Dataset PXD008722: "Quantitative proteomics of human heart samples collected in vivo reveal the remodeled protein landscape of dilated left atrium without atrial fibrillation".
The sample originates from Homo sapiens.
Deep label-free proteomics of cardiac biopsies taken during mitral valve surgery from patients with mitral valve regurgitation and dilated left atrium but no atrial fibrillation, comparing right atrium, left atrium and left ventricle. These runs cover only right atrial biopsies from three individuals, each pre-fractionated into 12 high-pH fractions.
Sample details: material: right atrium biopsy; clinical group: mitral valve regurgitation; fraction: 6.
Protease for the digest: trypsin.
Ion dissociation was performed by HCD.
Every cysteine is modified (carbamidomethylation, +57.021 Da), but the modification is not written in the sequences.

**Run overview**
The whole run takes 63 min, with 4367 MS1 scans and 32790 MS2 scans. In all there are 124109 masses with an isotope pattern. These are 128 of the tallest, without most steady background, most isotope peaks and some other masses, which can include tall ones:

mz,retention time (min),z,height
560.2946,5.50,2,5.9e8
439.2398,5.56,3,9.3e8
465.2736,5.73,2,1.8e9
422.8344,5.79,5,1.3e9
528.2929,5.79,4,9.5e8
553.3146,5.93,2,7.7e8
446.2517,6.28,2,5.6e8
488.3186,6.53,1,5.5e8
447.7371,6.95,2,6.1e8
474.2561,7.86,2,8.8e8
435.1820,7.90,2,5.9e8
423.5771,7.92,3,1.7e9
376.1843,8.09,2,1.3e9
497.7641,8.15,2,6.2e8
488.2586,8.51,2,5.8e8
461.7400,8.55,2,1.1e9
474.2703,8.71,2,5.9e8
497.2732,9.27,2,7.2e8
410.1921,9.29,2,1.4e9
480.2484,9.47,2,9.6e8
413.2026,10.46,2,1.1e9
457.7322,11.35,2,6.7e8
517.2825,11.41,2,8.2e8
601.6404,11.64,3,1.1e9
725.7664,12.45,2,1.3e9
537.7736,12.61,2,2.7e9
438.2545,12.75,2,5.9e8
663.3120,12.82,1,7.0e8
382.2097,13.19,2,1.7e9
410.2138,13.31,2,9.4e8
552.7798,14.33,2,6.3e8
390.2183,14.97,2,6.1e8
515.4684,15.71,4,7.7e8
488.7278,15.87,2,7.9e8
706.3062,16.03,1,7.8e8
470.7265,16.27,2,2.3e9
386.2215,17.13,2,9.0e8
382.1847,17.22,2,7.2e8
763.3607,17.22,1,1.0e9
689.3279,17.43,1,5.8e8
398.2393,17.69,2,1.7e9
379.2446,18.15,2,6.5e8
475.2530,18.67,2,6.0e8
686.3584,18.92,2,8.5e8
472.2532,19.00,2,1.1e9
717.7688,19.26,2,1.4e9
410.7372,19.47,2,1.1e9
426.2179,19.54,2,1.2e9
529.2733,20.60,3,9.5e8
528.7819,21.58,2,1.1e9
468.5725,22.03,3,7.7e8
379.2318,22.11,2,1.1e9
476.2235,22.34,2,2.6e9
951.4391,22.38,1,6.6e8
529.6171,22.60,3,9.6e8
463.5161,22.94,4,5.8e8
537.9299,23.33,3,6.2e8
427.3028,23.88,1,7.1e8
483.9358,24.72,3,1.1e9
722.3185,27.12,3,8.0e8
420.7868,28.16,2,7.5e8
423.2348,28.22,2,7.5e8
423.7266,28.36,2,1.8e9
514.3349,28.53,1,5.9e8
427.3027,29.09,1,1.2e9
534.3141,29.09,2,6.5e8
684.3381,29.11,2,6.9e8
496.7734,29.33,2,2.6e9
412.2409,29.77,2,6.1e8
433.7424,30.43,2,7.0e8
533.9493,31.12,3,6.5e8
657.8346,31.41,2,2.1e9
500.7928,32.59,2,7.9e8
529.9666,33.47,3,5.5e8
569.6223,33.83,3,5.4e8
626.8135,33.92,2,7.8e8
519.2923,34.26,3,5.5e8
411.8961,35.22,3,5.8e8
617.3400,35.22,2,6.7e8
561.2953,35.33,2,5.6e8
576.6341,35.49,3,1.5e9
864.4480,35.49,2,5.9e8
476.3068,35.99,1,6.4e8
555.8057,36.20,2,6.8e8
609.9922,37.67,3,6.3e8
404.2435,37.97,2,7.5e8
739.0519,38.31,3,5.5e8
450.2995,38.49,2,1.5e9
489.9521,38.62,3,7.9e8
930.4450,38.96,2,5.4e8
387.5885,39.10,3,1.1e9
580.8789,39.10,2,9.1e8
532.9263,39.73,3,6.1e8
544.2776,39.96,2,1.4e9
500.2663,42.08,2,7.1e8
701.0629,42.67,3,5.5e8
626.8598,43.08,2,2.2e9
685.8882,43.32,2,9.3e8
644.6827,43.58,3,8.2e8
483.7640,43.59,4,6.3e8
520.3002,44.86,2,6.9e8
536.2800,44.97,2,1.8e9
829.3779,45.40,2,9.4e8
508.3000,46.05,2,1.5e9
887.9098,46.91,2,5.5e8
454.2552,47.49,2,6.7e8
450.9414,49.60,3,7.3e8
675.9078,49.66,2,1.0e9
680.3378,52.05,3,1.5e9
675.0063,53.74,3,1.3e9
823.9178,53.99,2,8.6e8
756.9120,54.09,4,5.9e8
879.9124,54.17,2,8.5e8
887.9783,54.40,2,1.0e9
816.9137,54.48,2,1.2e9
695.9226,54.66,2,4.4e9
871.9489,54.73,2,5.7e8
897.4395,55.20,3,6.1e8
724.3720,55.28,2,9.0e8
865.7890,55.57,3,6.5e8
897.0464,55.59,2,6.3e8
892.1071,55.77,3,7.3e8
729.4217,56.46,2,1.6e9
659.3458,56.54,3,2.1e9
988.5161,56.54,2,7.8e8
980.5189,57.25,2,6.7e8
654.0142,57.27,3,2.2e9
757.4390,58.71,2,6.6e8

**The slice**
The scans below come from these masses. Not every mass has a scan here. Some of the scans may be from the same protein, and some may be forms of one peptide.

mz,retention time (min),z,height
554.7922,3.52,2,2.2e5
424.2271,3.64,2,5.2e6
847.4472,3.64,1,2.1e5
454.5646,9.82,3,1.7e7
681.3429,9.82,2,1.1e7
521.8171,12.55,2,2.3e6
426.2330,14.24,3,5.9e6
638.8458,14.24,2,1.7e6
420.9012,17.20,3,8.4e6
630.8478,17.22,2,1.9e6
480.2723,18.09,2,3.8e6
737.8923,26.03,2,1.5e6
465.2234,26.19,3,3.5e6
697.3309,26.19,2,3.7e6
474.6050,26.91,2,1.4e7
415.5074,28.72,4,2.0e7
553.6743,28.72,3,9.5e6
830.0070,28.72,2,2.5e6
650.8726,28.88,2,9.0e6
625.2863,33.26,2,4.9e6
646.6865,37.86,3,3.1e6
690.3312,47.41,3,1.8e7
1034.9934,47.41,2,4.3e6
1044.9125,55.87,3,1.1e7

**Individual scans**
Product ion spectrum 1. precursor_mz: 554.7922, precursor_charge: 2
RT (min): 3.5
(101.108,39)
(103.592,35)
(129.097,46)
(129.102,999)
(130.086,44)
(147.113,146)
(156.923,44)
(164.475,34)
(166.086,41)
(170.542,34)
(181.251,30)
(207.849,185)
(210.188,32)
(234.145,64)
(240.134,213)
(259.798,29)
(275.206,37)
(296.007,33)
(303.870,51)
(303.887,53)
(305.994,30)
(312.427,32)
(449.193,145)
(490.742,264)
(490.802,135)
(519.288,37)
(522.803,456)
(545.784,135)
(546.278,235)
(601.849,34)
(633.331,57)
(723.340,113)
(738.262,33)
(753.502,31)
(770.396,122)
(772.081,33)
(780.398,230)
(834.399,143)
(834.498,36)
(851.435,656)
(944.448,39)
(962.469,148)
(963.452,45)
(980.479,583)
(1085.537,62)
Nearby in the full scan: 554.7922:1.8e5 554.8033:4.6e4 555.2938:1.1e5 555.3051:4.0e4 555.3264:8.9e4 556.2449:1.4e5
Best candidate: KEAFNRESK
Est. probability: 0.99
Annotation:
mz,ion
129.102,y(1)-H2O
851.435,y(7)
980.479,y(8)
490.742,y(8)++
546.278,prec-NH3++
780.398,y(6)
240.134,b(2)-H2O
962.469,b(8)
147.113,y(1)
545.784,prec-H2O++
234.145,y(2)
633.331,y(5)
963.452,y(8)-NH3
130.086,y(1)-NH3
944.448,b(8)-H2O
101.108,a(1)
519.288,y(4)

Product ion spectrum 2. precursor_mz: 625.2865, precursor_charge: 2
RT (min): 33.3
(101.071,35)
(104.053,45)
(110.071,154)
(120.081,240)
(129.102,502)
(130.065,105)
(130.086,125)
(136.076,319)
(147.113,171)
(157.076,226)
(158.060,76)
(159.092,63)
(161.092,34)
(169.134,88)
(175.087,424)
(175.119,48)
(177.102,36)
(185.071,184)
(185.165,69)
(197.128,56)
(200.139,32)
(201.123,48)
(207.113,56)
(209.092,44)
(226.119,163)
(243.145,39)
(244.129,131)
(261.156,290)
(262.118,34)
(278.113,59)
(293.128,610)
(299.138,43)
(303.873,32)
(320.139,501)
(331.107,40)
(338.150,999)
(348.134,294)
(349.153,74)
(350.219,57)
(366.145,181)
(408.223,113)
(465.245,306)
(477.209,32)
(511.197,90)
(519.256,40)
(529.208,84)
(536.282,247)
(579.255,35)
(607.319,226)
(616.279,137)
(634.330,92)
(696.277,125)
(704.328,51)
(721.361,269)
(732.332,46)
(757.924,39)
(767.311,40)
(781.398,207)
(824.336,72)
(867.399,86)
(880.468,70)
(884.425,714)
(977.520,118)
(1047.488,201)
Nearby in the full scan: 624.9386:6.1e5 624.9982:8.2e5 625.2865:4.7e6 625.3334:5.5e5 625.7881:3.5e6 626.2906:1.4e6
Best candidate: W[+15.9949]YYNAAGFNK
Est. probability: 0.90
Annotation:
mz,ion
338.150,a(2)
884.425,y(8)
129.102,y(1)-H2O
175.087,a(1)
136.076,immonium Y
465.245,y(4)
348.134,b(2)-H2O
261.156,y(2)
721.361,y(7)
536.282,y(5)
120.081,immonium F
607.319,y(6)
1047.488,y(9)
366.145,b(2)
147.113,y(1)
616.279,prec-H2O++
244.129,y(2)-NH3
130.086,y(1)-NH3
696.277,b(5)-H2O
408.223,y(3)
511.197,b(3)-H2O
867.399,y(8)-NH3
529.208,b(3)
349.153,internal-YNA
824.336,b(7)-H2O
159.092,immonium W
278.113,internal-YN
767.311,b(6)-H2O
519.256,y(5)-NH3
243.145,y(2)-H2O
262.118,internal-FN

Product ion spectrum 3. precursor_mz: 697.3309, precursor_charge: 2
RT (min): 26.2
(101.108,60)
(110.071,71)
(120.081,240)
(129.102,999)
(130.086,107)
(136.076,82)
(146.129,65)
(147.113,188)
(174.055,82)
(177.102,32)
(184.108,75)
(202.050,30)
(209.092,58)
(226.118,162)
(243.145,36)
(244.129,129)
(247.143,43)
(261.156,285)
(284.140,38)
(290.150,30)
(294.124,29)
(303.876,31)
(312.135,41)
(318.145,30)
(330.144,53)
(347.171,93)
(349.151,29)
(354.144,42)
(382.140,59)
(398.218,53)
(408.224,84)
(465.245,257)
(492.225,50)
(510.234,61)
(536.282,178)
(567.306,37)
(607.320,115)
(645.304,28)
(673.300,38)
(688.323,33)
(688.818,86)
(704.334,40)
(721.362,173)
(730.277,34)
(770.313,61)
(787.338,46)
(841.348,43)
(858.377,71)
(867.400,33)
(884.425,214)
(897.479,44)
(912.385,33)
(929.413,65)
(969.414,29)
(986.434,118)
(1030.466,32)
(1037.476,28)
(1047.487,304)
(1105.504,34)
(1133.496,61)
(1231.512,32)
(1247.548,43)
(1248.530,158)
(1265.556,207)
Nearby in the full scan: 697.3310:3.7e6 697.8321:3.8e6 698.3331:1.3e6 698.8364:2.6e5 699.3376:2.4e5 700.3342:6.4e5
Compared with scan 2, the neutral mass is about 144.09 Da heavier. Recurring here: scan 2's y(2), y(3), y(4), y(5), y(6), y(7), y(8) and y(9). Shifted by that mass: that scan's b(2) to 510.234 (b(3) here), b(3) to 673.300 (b(4) here).
Best candidate: KW[+31.9898]YYNAAGFNK
Est. probability: 0.90
Annotation:
mz,ion
129.102,y(1)-H2O
1047.487,y(9)
261.156,y(2)
465.245,y(4)
120.081,immonium F
884.425,y(8)
1265.556,y(10)
147.113,y(1)
536.282,y(5)
721.362,y(7)
1248.530,y(10)-NH3
244.129,y(2)-NH3
986.434,b(8)
607.320,y(6)
130.086,y(1)-NH3
347.171,b(2)
688.818,prec-NH3++
408.224,y(3)
136.076,immonium Y
858.377,b(6)
929.413,b(7)
770.313,b(5)-NH3
510.234,b(3)
1133.496,b(9)
101.108,a(1)
382.140,internal-W[+31.9898]Y
330.144,b(2)-NH3
492.225,b(3)-H2O
787.338,b(5)
841.348,b(6)-NH3
1247.548,b(10)
354.144,internal-W[+31.9898]Y-CO
704.334,y(7)-NH3
673.300,b(4)
243.145,y(2)-H2O
1105.504,a(9)
912.385,b(7)-NH3
867.400,y(8)-NH3
688.323,prec-H2O++
1030.466,y(9)-NH3
349.151,internal-YNA
969.414,b(8)-NH3
645.304,a(4)

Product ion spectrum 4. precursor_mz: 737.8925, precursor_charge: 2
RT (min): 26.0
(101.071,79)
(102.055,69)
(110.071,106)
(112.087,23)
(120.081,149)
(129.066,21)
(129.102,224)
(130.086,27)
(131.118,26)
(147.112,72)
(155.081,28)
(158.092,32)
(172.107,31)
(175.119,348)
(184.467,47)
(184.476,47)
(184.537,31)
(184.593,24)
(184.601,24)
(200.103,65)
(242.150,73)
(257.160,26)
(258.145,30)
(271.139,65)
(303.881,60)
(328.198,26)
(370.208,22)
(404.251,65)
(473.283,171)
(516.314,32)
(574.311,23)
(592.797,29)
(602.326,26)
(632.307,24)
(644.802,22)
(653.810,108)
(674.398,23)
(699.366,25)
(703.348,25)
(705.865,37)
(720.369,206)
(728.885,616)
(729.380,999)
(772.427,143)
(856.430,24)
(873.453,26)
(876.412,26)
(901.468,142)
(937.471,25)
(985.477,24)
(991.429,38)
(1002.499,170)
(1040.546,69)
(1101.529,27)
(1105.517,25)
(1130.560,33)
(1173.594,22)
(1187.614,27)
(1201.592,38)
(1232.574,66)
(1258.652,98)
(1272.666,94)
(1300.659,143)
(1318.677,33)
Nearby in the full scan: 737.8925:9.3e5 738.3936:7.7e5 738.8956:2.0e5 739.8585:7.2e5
Best candidate: QAAFREGLEQAVR
Est. probability: 0.99
Annotation:
mz,ion
729.380,prec-NH3++
728.885,prec-H2O++
175.119,y(1)
473.283,y(4)
1002.499,b(9)
120.081,immonium F
772.427,y(7)
1300.659,b(12)
901.468,y(8)
1258.652,y(11)-NH3
1272.666,a(12)
101.071,a(1)
102.055,immonium E
1040.546,y(9)-NH3
271.139,b(3)
200.103,b(2)
1201.592,b(11)
1130.560,b(10)
158.092,y(1)-NH3
172.107,a(2)
592.797,b(11)-NH3++
1187.614,y(10)-NH3
873.453,b(8)
602.326,y(5)
257.160,y(2)-NH3
328.198,y(3)-NH3
703.348,b(6)
856.430,b(8)-NH3
985.477,b(9)-NH3
574.311,b(5)
112.087,immonium R-NH3
1173.594,a(11)

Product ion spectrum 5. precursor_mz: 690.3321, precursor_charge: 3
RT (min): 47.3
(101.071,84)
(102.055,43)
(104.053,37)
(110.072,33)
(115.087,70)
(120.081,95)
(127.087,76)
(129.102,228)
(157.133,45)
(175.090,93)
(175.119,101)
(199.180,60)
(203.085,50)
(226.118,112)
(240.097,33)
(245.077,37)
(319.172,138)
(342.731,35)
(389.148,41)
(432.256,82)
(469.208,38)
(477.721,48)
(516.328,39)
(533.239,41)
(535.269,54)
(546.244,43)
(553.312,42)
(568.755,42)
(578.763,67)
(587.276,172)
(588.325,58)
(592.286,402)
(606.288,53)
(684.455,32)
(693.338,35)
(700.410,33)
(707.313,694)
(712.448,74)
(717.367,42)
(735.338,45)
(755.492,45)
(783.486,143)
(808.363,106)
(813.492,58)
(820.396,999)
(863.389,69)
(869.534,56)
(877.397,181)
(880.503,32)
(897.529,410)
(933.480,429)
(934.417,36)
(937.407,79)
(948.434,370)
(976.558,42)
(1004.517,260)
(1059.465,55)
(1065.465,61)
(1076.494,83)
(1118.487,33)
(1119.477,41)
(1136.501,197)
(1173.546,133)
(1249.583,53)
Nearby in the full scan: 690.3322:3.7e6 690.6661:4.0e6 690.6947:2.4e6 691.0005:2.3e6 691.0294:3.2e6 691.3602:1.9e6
Best candidate: AMKGFGTDEQAIIDCLGSR
Est. probability: 0.99
Annotation:
mz,ion
820.396,y(7)
707.313,y(6)
933.480,y(8)
592.286,b(6)
1004.517,y(9)
1136.501,b(11)
319.172,y(3)
808.363,b(8)
175.119,y(1)
120.081,immonium F
175.090,a(2)
101.071,immonium Q
432.256,y(4)
937.407,b(9)
1065.465,b(10)
535.269,b(5)
1249.583,b(12)
203.085,b(2)
102.055,immonium E
568.755,b(11)++
389.148,internal-IDC
1119.477,b(11)-NH3
533.239,b(10)++
469.208,b(9)++
104.053,immonium M
245.077,internal-DE
693.338,b(7)
1118.487,b(11)-H2O

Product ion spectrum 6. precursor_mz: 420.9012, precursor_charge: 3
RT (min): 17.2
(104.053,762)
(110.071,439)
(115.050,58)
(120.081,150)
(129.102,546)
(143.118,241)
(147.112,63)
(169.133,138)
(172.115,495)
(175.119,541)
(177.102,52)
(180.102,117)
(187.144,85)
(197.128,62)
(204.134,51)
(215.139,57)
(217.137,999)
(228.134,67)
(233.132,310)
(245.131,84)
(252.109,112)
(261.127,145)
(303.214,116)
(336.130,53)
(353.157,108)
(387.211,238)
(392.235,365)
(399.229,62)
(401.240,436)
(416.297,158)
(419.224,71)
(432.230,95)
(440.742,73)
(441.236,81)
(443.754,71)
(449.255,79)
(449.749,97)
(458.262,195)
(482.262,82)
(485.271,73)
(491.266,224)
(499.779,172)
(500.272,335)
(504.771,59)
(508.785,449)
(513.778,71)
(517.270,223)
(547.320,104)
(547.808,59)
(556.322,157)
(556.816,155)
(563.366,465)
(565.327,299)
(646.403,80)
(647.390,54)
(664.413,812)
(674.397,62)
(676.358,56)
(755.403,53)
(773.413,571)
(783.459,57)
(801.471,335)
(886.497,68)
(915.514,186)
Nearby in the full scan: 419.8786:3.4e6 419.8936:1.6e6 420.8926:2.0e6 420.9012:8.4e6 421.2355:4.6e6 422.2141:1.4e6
Best candidate: MLTNHTFIKR
Est. probability: 0.99
Annotation:
mz,ion
217.137,a(2)
664.413,y(5)
104.053,immonium M
175.119,y(1)
563.366,y(4)
508.785,y(8)++
110.071,immonium H
401.240,y(6)++
392.235,y(6)-H2O++
801.471,y(6)
500.272,y(8)-NH3++
565.327,y(9)++
458.262,y(7)++
915.514,y(7)
499.779,y(8)-H2O++
416.297,y(3)
556.322,y(9)-H2O++
556.816,y(9)-NH3++
120.081,immonium F
303.214,y(2)
252.109,internal-NH
353.157,internal-TNH
449.749,y(7)-NH3++
187.144,internal-LT-CO
245.131,b(2)
646.403,y(5)-H2O
449.255,y(7)-H2O++
197.128,internal-LT-H2O
215.139,internal-LT
783.459,y(6)-H2O
647.390,y(5)-NH3
Looks chimeric with: GGIM[+15.9949]LPEKSQGK (3+, m/z 420.89): b(2) 115.050, y(1) 147.112, y(2) 204.134, b(3) 228.134, y(4) 419.224, y(5) 547.320, y(6) 676.358, y(7) 773.413, y(8) 886.497

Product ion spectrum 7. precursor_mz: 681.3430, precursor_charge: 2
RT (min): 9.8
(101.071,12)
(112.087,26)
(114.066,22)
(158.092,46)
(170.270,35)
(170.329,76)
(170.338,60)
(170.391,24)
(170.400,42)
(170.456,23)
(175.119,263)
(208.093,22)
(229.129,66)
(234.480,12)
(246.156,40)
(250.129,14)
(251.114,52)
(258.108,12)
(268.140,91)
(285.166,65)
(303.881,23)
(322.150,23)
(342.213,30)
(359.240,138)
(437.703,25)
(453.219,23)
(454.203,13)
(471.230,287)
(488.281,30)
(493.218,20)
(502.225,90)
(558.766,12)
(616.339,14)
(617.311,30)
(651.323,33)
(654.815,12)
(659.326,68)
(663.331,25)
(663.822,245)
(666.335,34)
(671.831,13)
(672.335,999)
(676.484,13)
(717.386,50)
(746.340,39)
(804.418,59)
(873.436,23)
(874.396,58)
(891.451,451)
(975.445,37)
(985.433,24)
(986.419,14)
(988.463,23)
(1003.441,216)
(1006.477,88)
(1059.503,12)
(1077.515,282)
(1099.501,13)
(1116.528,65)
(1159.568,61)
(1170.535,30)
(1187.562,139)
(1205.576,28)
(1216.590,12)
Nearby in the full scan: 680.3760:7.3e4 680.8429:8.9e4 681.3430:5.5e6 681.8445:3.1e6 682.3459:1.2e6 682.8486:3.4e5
Best candidate: QRADSSTQELAR
Est. probability: 0.99
Annotation:
mz,ion
672.335,prec-H2O++
891.451,y(8)
471.230,b(4)
1077.515,y(10)
175.119,y(1)
1003.441,b(9)
1187.562,b(11)
359.240,y(3)
268.140,b(2)-NH3
502.225,b(9)++
1006.477,y(9)
229.129,y(2)-NH3
285.166,b(2)
1116.528,b(10)
1159.568,a(11)
804.418,y(7)
874.396,b(8)
717.386,y(6)
158.092,y(1)-NH3
246.156,y(2)
746.340,b(7)
975.445,a(9)
1170.535,b(11)-NH3
342.213,y(3)-NH3
488.281,y(4)
617.311,y(11)++
112.087,immonium R-NH3
437.703,b(8)++
985.433,b(9)-H2O
453.219,b(4)-H2O
873.436,y(8)-H2O
988.463,y(9)-H2O
493.218,b(9)-H2O++
986.419,b(9)-NH3
616.339,y(5)
1099.501,b(10)-NH3
454.203,b(4)-NH3
1216.590,y(11)-NH3
258.108,internal-QE
101.071,a(1)
558.766,b(10)++
1059.503,y(10)-H2O

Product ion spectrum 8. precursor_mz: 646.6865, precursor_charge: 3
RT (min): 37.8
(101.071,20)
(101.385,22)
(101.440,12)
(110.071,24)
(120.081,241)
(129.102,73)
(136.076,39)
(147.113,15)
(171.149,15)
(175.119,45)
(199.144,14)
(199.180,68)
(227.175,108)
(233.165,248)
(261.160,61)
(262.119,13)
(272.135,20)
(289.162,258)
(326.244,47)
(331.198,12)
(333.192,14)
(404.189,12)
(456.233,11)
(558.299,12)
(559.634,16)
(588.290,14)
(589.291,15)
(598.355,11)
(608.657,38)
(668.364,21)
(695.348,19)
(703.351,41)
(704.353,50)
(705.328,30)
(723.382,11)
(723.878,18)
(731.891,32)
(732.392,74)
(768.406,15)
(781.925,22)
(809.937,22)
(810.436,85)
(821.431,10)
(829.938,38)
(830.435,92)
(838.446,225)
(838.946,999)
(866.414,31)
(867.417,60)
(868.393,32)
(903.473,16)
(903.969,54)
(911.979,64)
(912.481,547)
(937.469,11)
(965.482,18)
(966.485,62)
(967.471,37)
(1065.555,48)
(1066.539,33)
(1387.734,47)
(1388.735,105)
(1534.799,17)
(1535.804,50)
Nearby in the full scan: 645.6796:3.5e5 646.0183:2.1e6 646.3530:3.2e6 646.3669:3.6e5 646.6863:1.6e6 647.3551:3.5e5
Best candidate: IFGGVQQLREIYKDNR selected as M+2
Est. probability: 0.98
Annotation:
mz,ion
838.946,y(14)++ 13C
912.481,y(15)++ 13C
289.162,y(2)
233.165,a(2)
120.081,immonium F
838.446,y(14)++
1388.735,b(12)-NH3 13C
830.435,y(14)-NH3++ 13C
810.436,y(13)++ 13C
732.392,y(11)++ 13C
911.979,y(15)++
261.160,b(2)
903.969,y(15)-NH3++ 13C
1387.734,b(12)-NH3
175.119,y(1)
136.076,immonium Y
829.938,y(14)-NH3++
731.891,y(11)++
809.937,y(13)++
101.071,immonium Q
272.135,y(2)-NH3
695.348,y(5)
723.878,y(11)-NH3++ 13C
903.473,y(15)-NH3++
262.119,internal-FGG
404.189,y(3)
723.382,y(11)-NH3++
937.469,y(7)

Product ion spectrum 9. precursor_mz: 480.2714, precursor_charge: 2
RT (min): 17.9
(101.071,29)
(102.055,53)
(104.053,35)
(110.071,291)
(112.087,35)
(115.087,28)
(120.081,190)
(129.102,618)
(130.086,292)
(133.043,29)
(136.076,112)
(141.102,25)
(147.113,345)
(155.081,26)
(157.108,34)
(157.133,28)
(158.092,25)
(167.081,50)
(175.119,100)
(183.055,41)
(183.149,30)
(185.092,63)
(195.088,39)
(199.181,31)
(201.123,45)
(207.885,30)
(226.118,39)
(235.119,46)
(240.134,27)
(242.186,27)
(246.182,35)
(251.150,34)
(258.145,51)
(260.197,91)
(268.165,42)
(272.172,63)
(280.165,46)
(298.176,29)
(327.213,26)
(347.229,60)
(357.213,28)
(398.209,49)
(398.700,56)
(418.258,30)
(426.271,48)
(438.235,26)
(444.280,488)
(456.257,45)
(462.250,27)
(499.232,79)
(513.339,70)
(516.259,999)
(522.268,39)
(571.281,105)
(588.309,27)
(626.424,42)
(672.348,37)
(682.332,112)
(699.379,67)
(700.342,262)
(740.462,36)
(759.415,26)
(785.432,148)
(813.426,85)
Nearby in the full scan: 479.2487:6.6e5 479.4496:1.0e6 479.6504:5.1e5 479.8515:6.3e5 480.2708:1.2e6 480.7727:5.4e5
Best candidate: RMLDPSIK
Est. probability: 0.99
Annotation:
mz,ion
516.259,b(4)
129.102,y(1)-H2O
444.280,y(4)
147.113,y(1)
130.086,y(1)-NH3
700.342,b(6)
785.432,a(7)
682.332,b(6)-H2O
260.197,y(2)
813.426,b(7)
499.232,b(4)-NH3
185.092,internal-PS
347.229,y(3)
398.700,b(7)-NH3++
167.081,internal-PS-H2O
398.209,b(7)-H2O++
426.271,y(4)-H2O
280.165,internal-PSI-H2O
201.123,internal-SI
672.348,a(6)
104.053,immonium M
112.087,immonium R-NH3
298.176,internal-PSI
242.186,y(2)-H2O

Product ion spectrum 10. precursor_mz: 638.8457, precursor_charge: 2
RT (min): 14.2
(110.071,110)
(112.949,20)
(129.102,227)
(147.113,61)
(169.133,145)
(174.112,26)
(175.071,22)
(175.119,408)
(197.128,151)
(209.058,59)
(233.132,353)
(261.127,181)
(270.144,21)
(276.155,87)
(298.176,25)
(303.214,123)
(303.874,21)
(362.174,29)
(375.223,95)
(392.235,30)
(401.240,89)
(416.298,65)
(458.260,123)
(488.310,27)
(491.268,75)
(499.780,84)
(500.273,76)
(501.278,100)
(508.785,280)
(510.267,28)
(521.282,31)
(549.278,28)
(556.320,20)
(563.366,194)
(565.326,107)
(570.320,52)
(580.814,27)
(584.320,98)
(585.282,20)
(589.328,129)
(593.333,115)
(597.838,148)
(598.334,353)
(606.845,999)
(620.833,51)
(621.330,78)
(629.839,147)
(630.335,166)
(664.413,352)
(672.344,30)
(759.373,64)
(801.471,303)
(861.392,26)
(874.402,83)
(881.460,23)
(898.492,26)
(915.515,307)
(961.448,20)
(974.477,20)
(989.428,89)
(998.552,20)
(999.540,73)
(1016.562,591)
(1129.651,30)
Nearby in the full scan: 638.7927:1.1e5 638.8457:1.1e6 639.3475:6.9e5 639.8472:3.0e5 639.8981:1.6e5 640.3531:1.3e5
Against scan 6, this peptide measures about 16.00 Da heavier. Recurring here: that scan's y(4), y(5), y(6), y(6)++, y(7), y(7)++, y(8)++ and y(9)++. Shifted by that mass: scan 6's b(2) to 261.127.
Best candidate: M[+15.9949]LTNHTFIKR
Est. probability: 0.99
Annotation:
mz,ion
606.845,prec-CH4SO++
1016.562,y(8)
175.119,y(1)
233.132,a(2)
664.413,y(5)
915.515,y(7)
801.471,y(6)
508.785,y(8)++
563.366,y(4)
261.127,b(2)
630.335,prec-NH3++
197.128,b(2)-CH4SO
629.839,prec-H2O++
303.214,y(2)
458.260,y(7)++
110.071,immonium H
565.326,y(9)++
401.240,y(6)++
499.780,y(8)-H2O++
500.273,y(8)-NH3++
999.540,y(8)-NH3
416.298,y(3)
392.235,y(6)-H2O++
1129.651,y(9)
362.174,b(3)
549.278,b(5)-CH4SO
898.492,y(7)-NH3
861.392,b(7)
298.176,b(3)-CH4SO
998.552,y(8)-H2O
974.477,b(8)
556.320,y(9)-H2O++

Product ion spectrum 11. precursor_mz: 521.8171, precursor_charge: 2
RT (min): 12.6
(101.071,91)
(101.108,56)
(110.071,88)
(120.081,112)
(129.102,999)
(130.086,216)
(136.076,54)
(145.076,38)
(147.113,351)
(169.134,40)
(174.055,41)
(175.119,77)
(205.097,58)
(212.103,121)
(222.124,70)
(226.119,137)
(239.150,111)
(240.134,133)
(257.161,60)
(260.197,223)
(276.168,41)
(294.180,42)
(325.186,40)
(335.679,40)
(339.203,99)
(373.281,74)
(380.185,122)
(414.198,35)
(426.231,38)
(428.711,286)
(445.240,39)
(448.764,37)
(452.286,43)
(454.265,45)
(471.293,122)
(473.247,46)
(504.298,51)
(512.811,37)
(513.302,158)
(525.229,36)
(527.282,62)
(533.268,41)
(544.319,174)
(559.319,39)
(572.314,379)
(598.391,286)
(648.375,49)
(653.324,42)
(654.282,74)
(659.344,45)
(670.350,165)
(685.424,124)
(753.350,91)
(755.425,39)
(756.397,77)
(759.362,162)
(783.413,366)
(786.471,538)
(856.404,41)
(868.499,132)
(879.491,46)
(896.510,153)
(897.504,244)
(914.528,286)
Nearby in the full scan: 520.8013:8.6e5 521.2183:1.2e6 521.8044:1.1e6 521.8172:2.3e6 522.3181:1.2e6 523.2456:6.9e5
Best candidate: KQTSPQLLK
Est. probability: 0.99
Annotation:
mz,ion
129.102,y(1)-H2O
786.471,y(7)
147.113,y(1)
598.391,y(5)
914.528,y(8)
897.504,y(8)-NH3
260.197,y(2)
130.086,y(1)-NH3
670.350,b(6)
513.302,prec-NH3++
226.119,internal-PQ
240.134,b(2)-NH3
685.424,y(6)
239.150,b(2)-H2O
339.203,internal-PQL
101.071,immonium Q
373.281,y(3)
257.161,b(2)
101.108,a(1)
879.491,b(8)-NH3
452.286,internal-PQLL
653.324,b(6)-NH3
335.679,b(6)++
445.240,b(4)
426.231,internal-SPQL
512.811,prec-H2O++
448.764,b(8)++
414.198,internal-QTSP

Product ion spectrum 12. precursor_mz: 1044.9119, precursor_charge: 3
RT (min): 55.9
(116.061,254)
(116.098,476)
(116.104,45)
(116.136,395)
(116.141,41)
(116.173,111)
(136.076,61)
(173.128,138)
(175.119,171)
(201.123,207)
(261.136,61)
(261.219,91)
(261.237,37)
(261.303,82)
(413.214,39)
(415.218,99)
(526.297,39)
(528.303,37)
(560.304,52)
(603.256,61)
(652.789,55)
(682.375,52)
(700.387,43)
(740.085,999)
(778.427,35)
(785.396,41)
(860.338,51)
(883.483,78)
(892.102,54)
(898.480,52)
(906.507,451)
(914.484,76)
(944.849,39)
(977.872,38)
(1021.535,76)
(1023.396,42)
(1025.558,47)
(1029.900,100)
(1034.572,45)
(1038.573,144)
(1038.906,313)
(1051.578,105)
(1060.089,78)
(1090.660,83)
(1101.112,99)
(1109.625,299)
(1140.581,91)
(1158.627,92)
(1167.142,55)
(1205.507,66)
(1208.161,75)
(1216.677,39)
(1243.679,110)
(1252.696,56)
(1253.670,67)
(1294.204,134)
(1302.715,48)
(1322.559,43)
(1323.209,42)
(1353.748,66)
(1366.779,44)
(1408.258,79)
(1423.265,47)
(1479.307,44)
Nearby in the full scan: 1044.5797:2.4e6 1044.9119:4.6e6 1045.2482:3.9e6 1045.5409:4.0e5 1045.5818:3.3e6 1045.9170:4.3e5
Best candidate: SLVDLTAVDVPTRQNRFEIVYNLLSLR selected as M+1
Est. probability: 0.90
Annotation:
mz,ion
1038.906,prec-NH3+++
1109.625,y(18)++
201.123,b(2)
175.119,y(1)
1038.573,prec-H2O+++
173.128,a(2)
1294.204,y(22)-NH3++
1243.679,y(21)-NH3++
1051.578,y(17)-NH3++
1101.112,y(18)-NH3++
415.218,b(4)
1158.627,y(19)-NH3++
1090.660,y(9)
1408.258,y(24)-NH3++
1060.089,y(17)++
883.483,b(16)++
914.484,b(9)
1021.535,b(18)++
1208.161,y(20)-NH3++
136.076,immonium Y
1167.142,y(19)++
682.375,b(7)-H2O
1302.715,y(22)++
1479.307,b(26)++
1366.779,y(11)
700.387,b(7)
944.849,y(24)+++
1216.677,y(20)++
977.872,y(25)+++
528.303,b(5)

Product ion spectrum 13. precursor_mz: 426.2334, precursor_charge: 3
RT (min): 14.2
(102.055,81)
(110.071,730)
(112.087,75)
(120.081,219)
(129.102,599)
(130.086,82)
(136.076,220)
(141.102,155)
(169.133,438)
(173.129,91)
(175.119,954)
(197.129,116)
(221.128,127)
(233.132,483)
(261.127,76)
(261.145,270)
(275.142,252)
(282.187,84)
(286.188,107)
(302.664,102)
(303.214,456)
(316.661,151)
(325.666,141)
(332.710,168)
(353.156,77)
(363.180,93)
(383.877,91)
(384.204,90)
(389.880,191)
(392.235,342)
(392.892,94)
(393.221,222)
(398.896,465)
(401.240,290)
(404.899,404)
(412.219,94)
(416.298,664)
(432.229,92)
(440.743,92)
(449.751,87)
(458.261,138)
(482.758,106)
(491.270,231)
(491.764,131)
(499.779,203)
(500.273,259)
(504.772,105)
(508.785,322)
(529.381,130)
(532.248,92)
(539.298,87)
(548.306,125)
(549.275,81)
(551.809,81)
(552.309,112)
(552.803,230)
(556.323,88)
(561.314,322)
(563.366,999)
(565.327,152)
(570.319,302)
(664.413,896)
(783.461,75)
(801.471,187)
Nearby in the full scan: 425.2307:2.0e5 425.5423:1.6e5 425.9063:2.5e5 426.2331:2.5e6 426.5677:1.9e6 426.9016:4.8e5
Same neutral mass as scan 10, at another charge and at about the same time. Recurring here: scan 10's y(3), y(4), y(5), y(6), y(6)++, y(7)++, y(8)++ and y(9)++.
Best candidate: M[+15.9949]LTNHTFIKR
Est. probability: 0.99
Annotation:
mz,ion
563.366,y(4)
175.119,y(1)
664.413,y(5)
110.071,immonium H
416.298,y(3)
233.132,a(2)
303.214,y(2)
404.899,prec-CH4SO+++
392.235,y(6)-H2O++
508.785,y(8)++
401.240,y(6)++
500.273,y(8)-NH3++
120.081,immonium F
499.779,y(8)-H2O++
801.471,y(6)
332.710,y(5)++
565.327,y(9)++
458.261,y(7)++
197.129,b(2)-CH4SO
286.188,y(2)-NH3
412.219,b(4)-CH4SO
556.323,y(9)-H2O++
449.751,y(7)-NH3++
282.187,y(4)++
549.275,b(5)-CH4SO
353.156,internal-TNH
261.127,b(2)
783.461,y(6)-H2O
112.087,immonium R-NH3

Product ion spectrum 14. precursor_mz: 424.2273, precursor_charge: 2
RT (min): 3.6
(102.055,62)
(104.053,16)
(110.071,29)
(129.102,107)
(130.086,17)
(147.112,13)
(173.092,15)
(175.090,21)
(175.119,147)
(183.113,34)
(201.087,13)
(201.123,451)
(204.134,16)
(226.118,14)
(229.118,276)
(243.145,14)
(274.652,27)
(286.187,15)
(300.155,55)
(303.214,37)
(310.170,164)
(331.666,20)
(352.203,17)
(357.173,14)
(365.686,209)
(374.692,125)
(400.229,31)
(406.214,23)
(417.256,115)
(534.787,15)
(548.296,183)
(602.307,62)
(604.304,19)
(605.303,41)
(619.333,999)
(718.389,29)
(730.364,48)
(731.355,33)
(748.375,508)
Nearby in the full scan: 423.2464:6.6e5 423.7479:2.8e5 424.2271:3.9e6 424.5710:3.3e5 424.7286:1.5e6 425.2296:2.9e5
Best candidate: VEAMNKR
Est. probability: 0.99
Annotation:
mz,ion
619.333,y(5)
748.375,y(6)
201.123,a(2)
229.118,b(2)
365.686,y(6)-H2O++
548.296,y(4)
310.170,y(5)++
175.119,y(1)
374.692,y(6)++
417.256,y(3)
102.055,immonium E
602.307,y(5)-NH3
300.155,b(3)
730.364,y(6)-H2O
303.214,y(2)
731.355,y(6)-NH3
400.229,y(3)-NH3
274.652,y(4)++
104.053,immonium M
286.187,y(2)-NH3
173.092,internal-EA-CO
243.145,internal-NK
201.087,internal-EA

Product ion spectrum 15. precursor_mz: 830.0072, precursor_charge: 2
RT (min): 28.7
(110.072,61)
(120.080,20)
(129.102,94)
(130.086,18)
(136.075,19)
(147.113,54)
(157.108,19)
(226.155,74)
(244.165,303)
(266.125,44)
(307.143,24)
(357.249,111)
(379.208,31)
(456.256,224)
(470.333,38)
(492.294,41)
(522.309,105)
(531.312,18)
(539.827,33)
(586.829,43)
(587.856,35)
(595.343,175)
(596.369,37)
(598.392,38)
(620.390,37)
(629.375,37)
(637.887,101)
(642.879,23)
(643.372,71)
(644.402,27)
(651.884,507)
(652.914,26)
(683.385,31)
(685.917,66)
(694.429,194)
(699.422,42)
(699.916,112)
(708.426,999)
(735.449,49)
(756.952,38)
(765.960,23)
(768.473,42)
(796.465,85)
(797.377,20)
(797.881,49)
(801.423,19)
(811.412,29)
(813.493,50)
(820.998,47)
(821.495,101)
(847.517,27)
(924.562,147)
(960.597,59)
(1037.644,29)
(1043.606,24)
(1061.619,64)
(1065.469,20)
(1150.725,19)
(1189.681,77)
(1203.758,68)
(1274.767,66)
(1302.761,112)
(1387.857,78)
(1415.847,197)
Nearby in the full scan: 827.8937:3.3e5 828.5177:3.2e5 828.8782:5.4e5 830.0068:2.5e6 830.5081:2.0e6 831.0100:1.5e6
Best candidate: RALDLNLKHQILPK
Est. probability: 0.99
Annotation:
mz,ion
708.426,b(12)++
651.884,b(11)++
244.165,y(2)
456.256,b(4)
1415.847,b(12)
595.343,b(10)++
924.562,b(8)
1302.761,b(11)
699.916,b(12)-NH3++
357.249,y(3)
522.309,b(9)-H2O++
821.495,prec-NH3++
129.102,y(1)-H2O
796.465,b(7)
1387.857,a(12)
1189.681,b(10)
226.155,y(2)-H2O
643.372,b(11)-NH3++
1203.758,y(10)
1274.767,a(11)
1061.619,b(9)
110.072,immonium H
147.113,y(1)
735.449,y(6)
820.998,prec-H2O++
266.125,internal-HQ
586.829,b(10)-NH3++
768.473,a(7)
699.422,b(12)-H2O++
492.294,internal-HQIL
470.333,y(4)
756.952,b(13)++
598.392,y(5)
379.208,internal-HQI
683.385,b(6)
1043.606,b(9)-H2O
642.879,b(11)-H2O++
531.312,b(9)++
130.086,y(1)-NH3

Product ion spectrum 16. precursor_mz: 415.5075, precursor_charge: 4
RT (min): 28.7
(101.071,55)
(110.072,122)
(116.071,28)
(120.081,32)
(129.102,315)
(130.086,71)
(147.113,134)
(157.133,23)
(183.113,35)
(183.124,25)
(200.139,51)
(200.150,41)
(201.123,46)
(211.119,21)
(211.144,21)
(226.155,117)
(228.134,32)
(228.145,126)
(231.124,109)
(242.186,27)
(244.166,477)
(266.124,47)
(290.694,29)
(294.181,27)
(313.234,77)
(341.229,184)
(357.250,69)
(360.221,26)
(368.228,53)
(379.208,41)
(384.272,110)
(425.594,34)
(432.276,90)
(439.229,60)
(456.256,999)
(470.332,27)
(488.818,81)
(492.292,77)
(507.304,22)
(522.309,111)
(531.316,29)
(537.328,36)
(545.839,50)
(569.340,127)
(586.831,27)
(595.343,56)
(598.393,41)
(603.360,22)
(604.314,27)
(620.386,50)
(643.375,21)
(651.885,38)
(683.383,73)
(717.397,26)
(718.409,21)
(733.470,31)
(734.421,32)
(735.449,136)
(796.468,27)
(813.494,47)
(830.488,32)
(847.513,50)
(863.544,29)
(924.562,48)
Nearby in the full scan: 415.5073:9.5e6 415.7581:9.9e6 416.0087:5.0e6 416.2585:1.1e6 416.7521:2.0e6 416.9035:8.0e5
The same neutral mass as scan 15, at another charge and at about the same time. Recurring here: that scan's b(10)++, b(11)++, y(1), y(2), y(3), y(4), y(5) and y(6).
Best candidate: RALDLNLKHQILPK
Est. probability: 0.99
Annotation:
mz,ion
456.256,b(4)
244.166,y(2)
129.102,y(1)-H2O
341.229,b(3)
735.449,y(6)
147.113,y(1)
569.340,b(5)
228.145,b(2)
110.072,immonium H
226.155,y(2)-H2O
522.309,b(9)-H2O++
432.276,y(7)++
488.818,y(8)++
492.292,internal-HQIL
313.234,a(3)
683.383,b(6)
130.086,y(1)-NH3
357.250,y(3)
439.229,b(4)-NH3
595.343,b(10)++
101.071,immonium Q
368.228,y(6)++
200.139,internal-LN-CO
545.839,y(9)++
924.562,b(8)
266.124,internal-HQ
200.150,a(2)
598.393,y(5)
379.208,internal-HQI
651.885,b(11)++
537.328,y(9)-NH3++
228.134,internal-LN
863.544,y(7)
531.316,b(9)++
242.186,internal-LK
796.468,b(7)
470.332,y(4)
586.831,b(10)-NH3++
507.304,internal-LKHQ
643.375,b(11)-NH3++
211.119,b(2)-NH3
211.144,internal-LP

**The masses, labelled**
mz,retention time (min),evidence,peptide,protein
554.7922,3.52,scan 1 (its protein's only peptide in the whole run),KEAFNRESK,DDX42 (rests on one peptide)
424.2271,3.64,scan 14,VEAMNKR,XRCC6
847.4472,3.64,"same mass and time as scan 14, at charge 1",VEAMNKR,XRCC6
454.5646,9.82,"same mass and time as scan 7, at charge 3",QRADSSTQELAR,SYNPO2L
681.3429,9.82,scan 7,QRADSSTQELAR,SYNPO2L
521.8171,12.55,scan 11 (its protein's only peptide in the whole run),KQTSPQLLK,HERC4 (rests on one peptide)
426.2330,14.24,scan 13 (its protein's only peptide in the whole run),M[+15.9949]LTNHTFIKR,MAP2K2 (rests on one peptide)
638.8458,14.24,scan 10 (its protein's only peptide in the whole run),M[+15.9949]LTNHTFIKR,MAP2K2 (rests on one peptide)
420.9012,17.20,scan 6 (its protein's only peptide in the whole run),MLTNHTFIKR,MAP2K2 (rests on one peptide)
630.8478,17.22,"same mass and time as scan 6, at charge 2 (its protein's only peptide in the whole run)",MLTNHTFIKR,MAP2K2 (rests on one peptide)
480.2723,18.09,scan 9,RMLDPSIK,MAT2B
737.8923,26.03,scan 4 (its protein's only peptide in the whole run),QAAFREGLEQAVR,HYI (rests on one peptide)
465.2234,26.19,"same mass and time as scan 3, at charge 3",KW[+31.9898]YYNAAGFNK,UQCRB
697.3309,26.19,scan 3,KW[+31.9898]YYNAAGFNK,UQCRB
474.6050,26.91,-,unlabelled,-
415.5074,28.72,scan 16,RALDLNLKHQILPK,UQCRB
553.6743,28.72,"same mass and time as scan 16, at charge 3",RALDLNLKHQILPK,UQCRB
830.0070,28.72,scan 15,RALDLNLKHQILPK,UQCRB
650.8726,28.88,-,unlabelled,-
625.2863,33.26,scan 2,W[+15.9949]YYNAAGFNK,UQCRB
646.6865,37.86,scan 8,IFGGVQQLREIYKDNR selected as M+2,CACNA2D2
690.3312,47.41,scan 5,AMKGFGTDEQAIIDCLGSR,ANXA11
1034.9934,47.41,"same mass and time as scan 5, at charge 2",AMKGFGTDEQAIIDCLGSR,ANXA11
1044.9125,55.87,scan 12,SLVDLTAVDVPTRQNRFEIVYNLLSLR selected as M+1,NDUFS3

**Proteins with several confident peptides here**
- Scans 2, 3, 15 and 16: 3 peptides of Cytochrome b-c1 complex subunit 7 (UQCRB, P14927). These scans cover residues 19-29 and 65-78 of its 111 residues.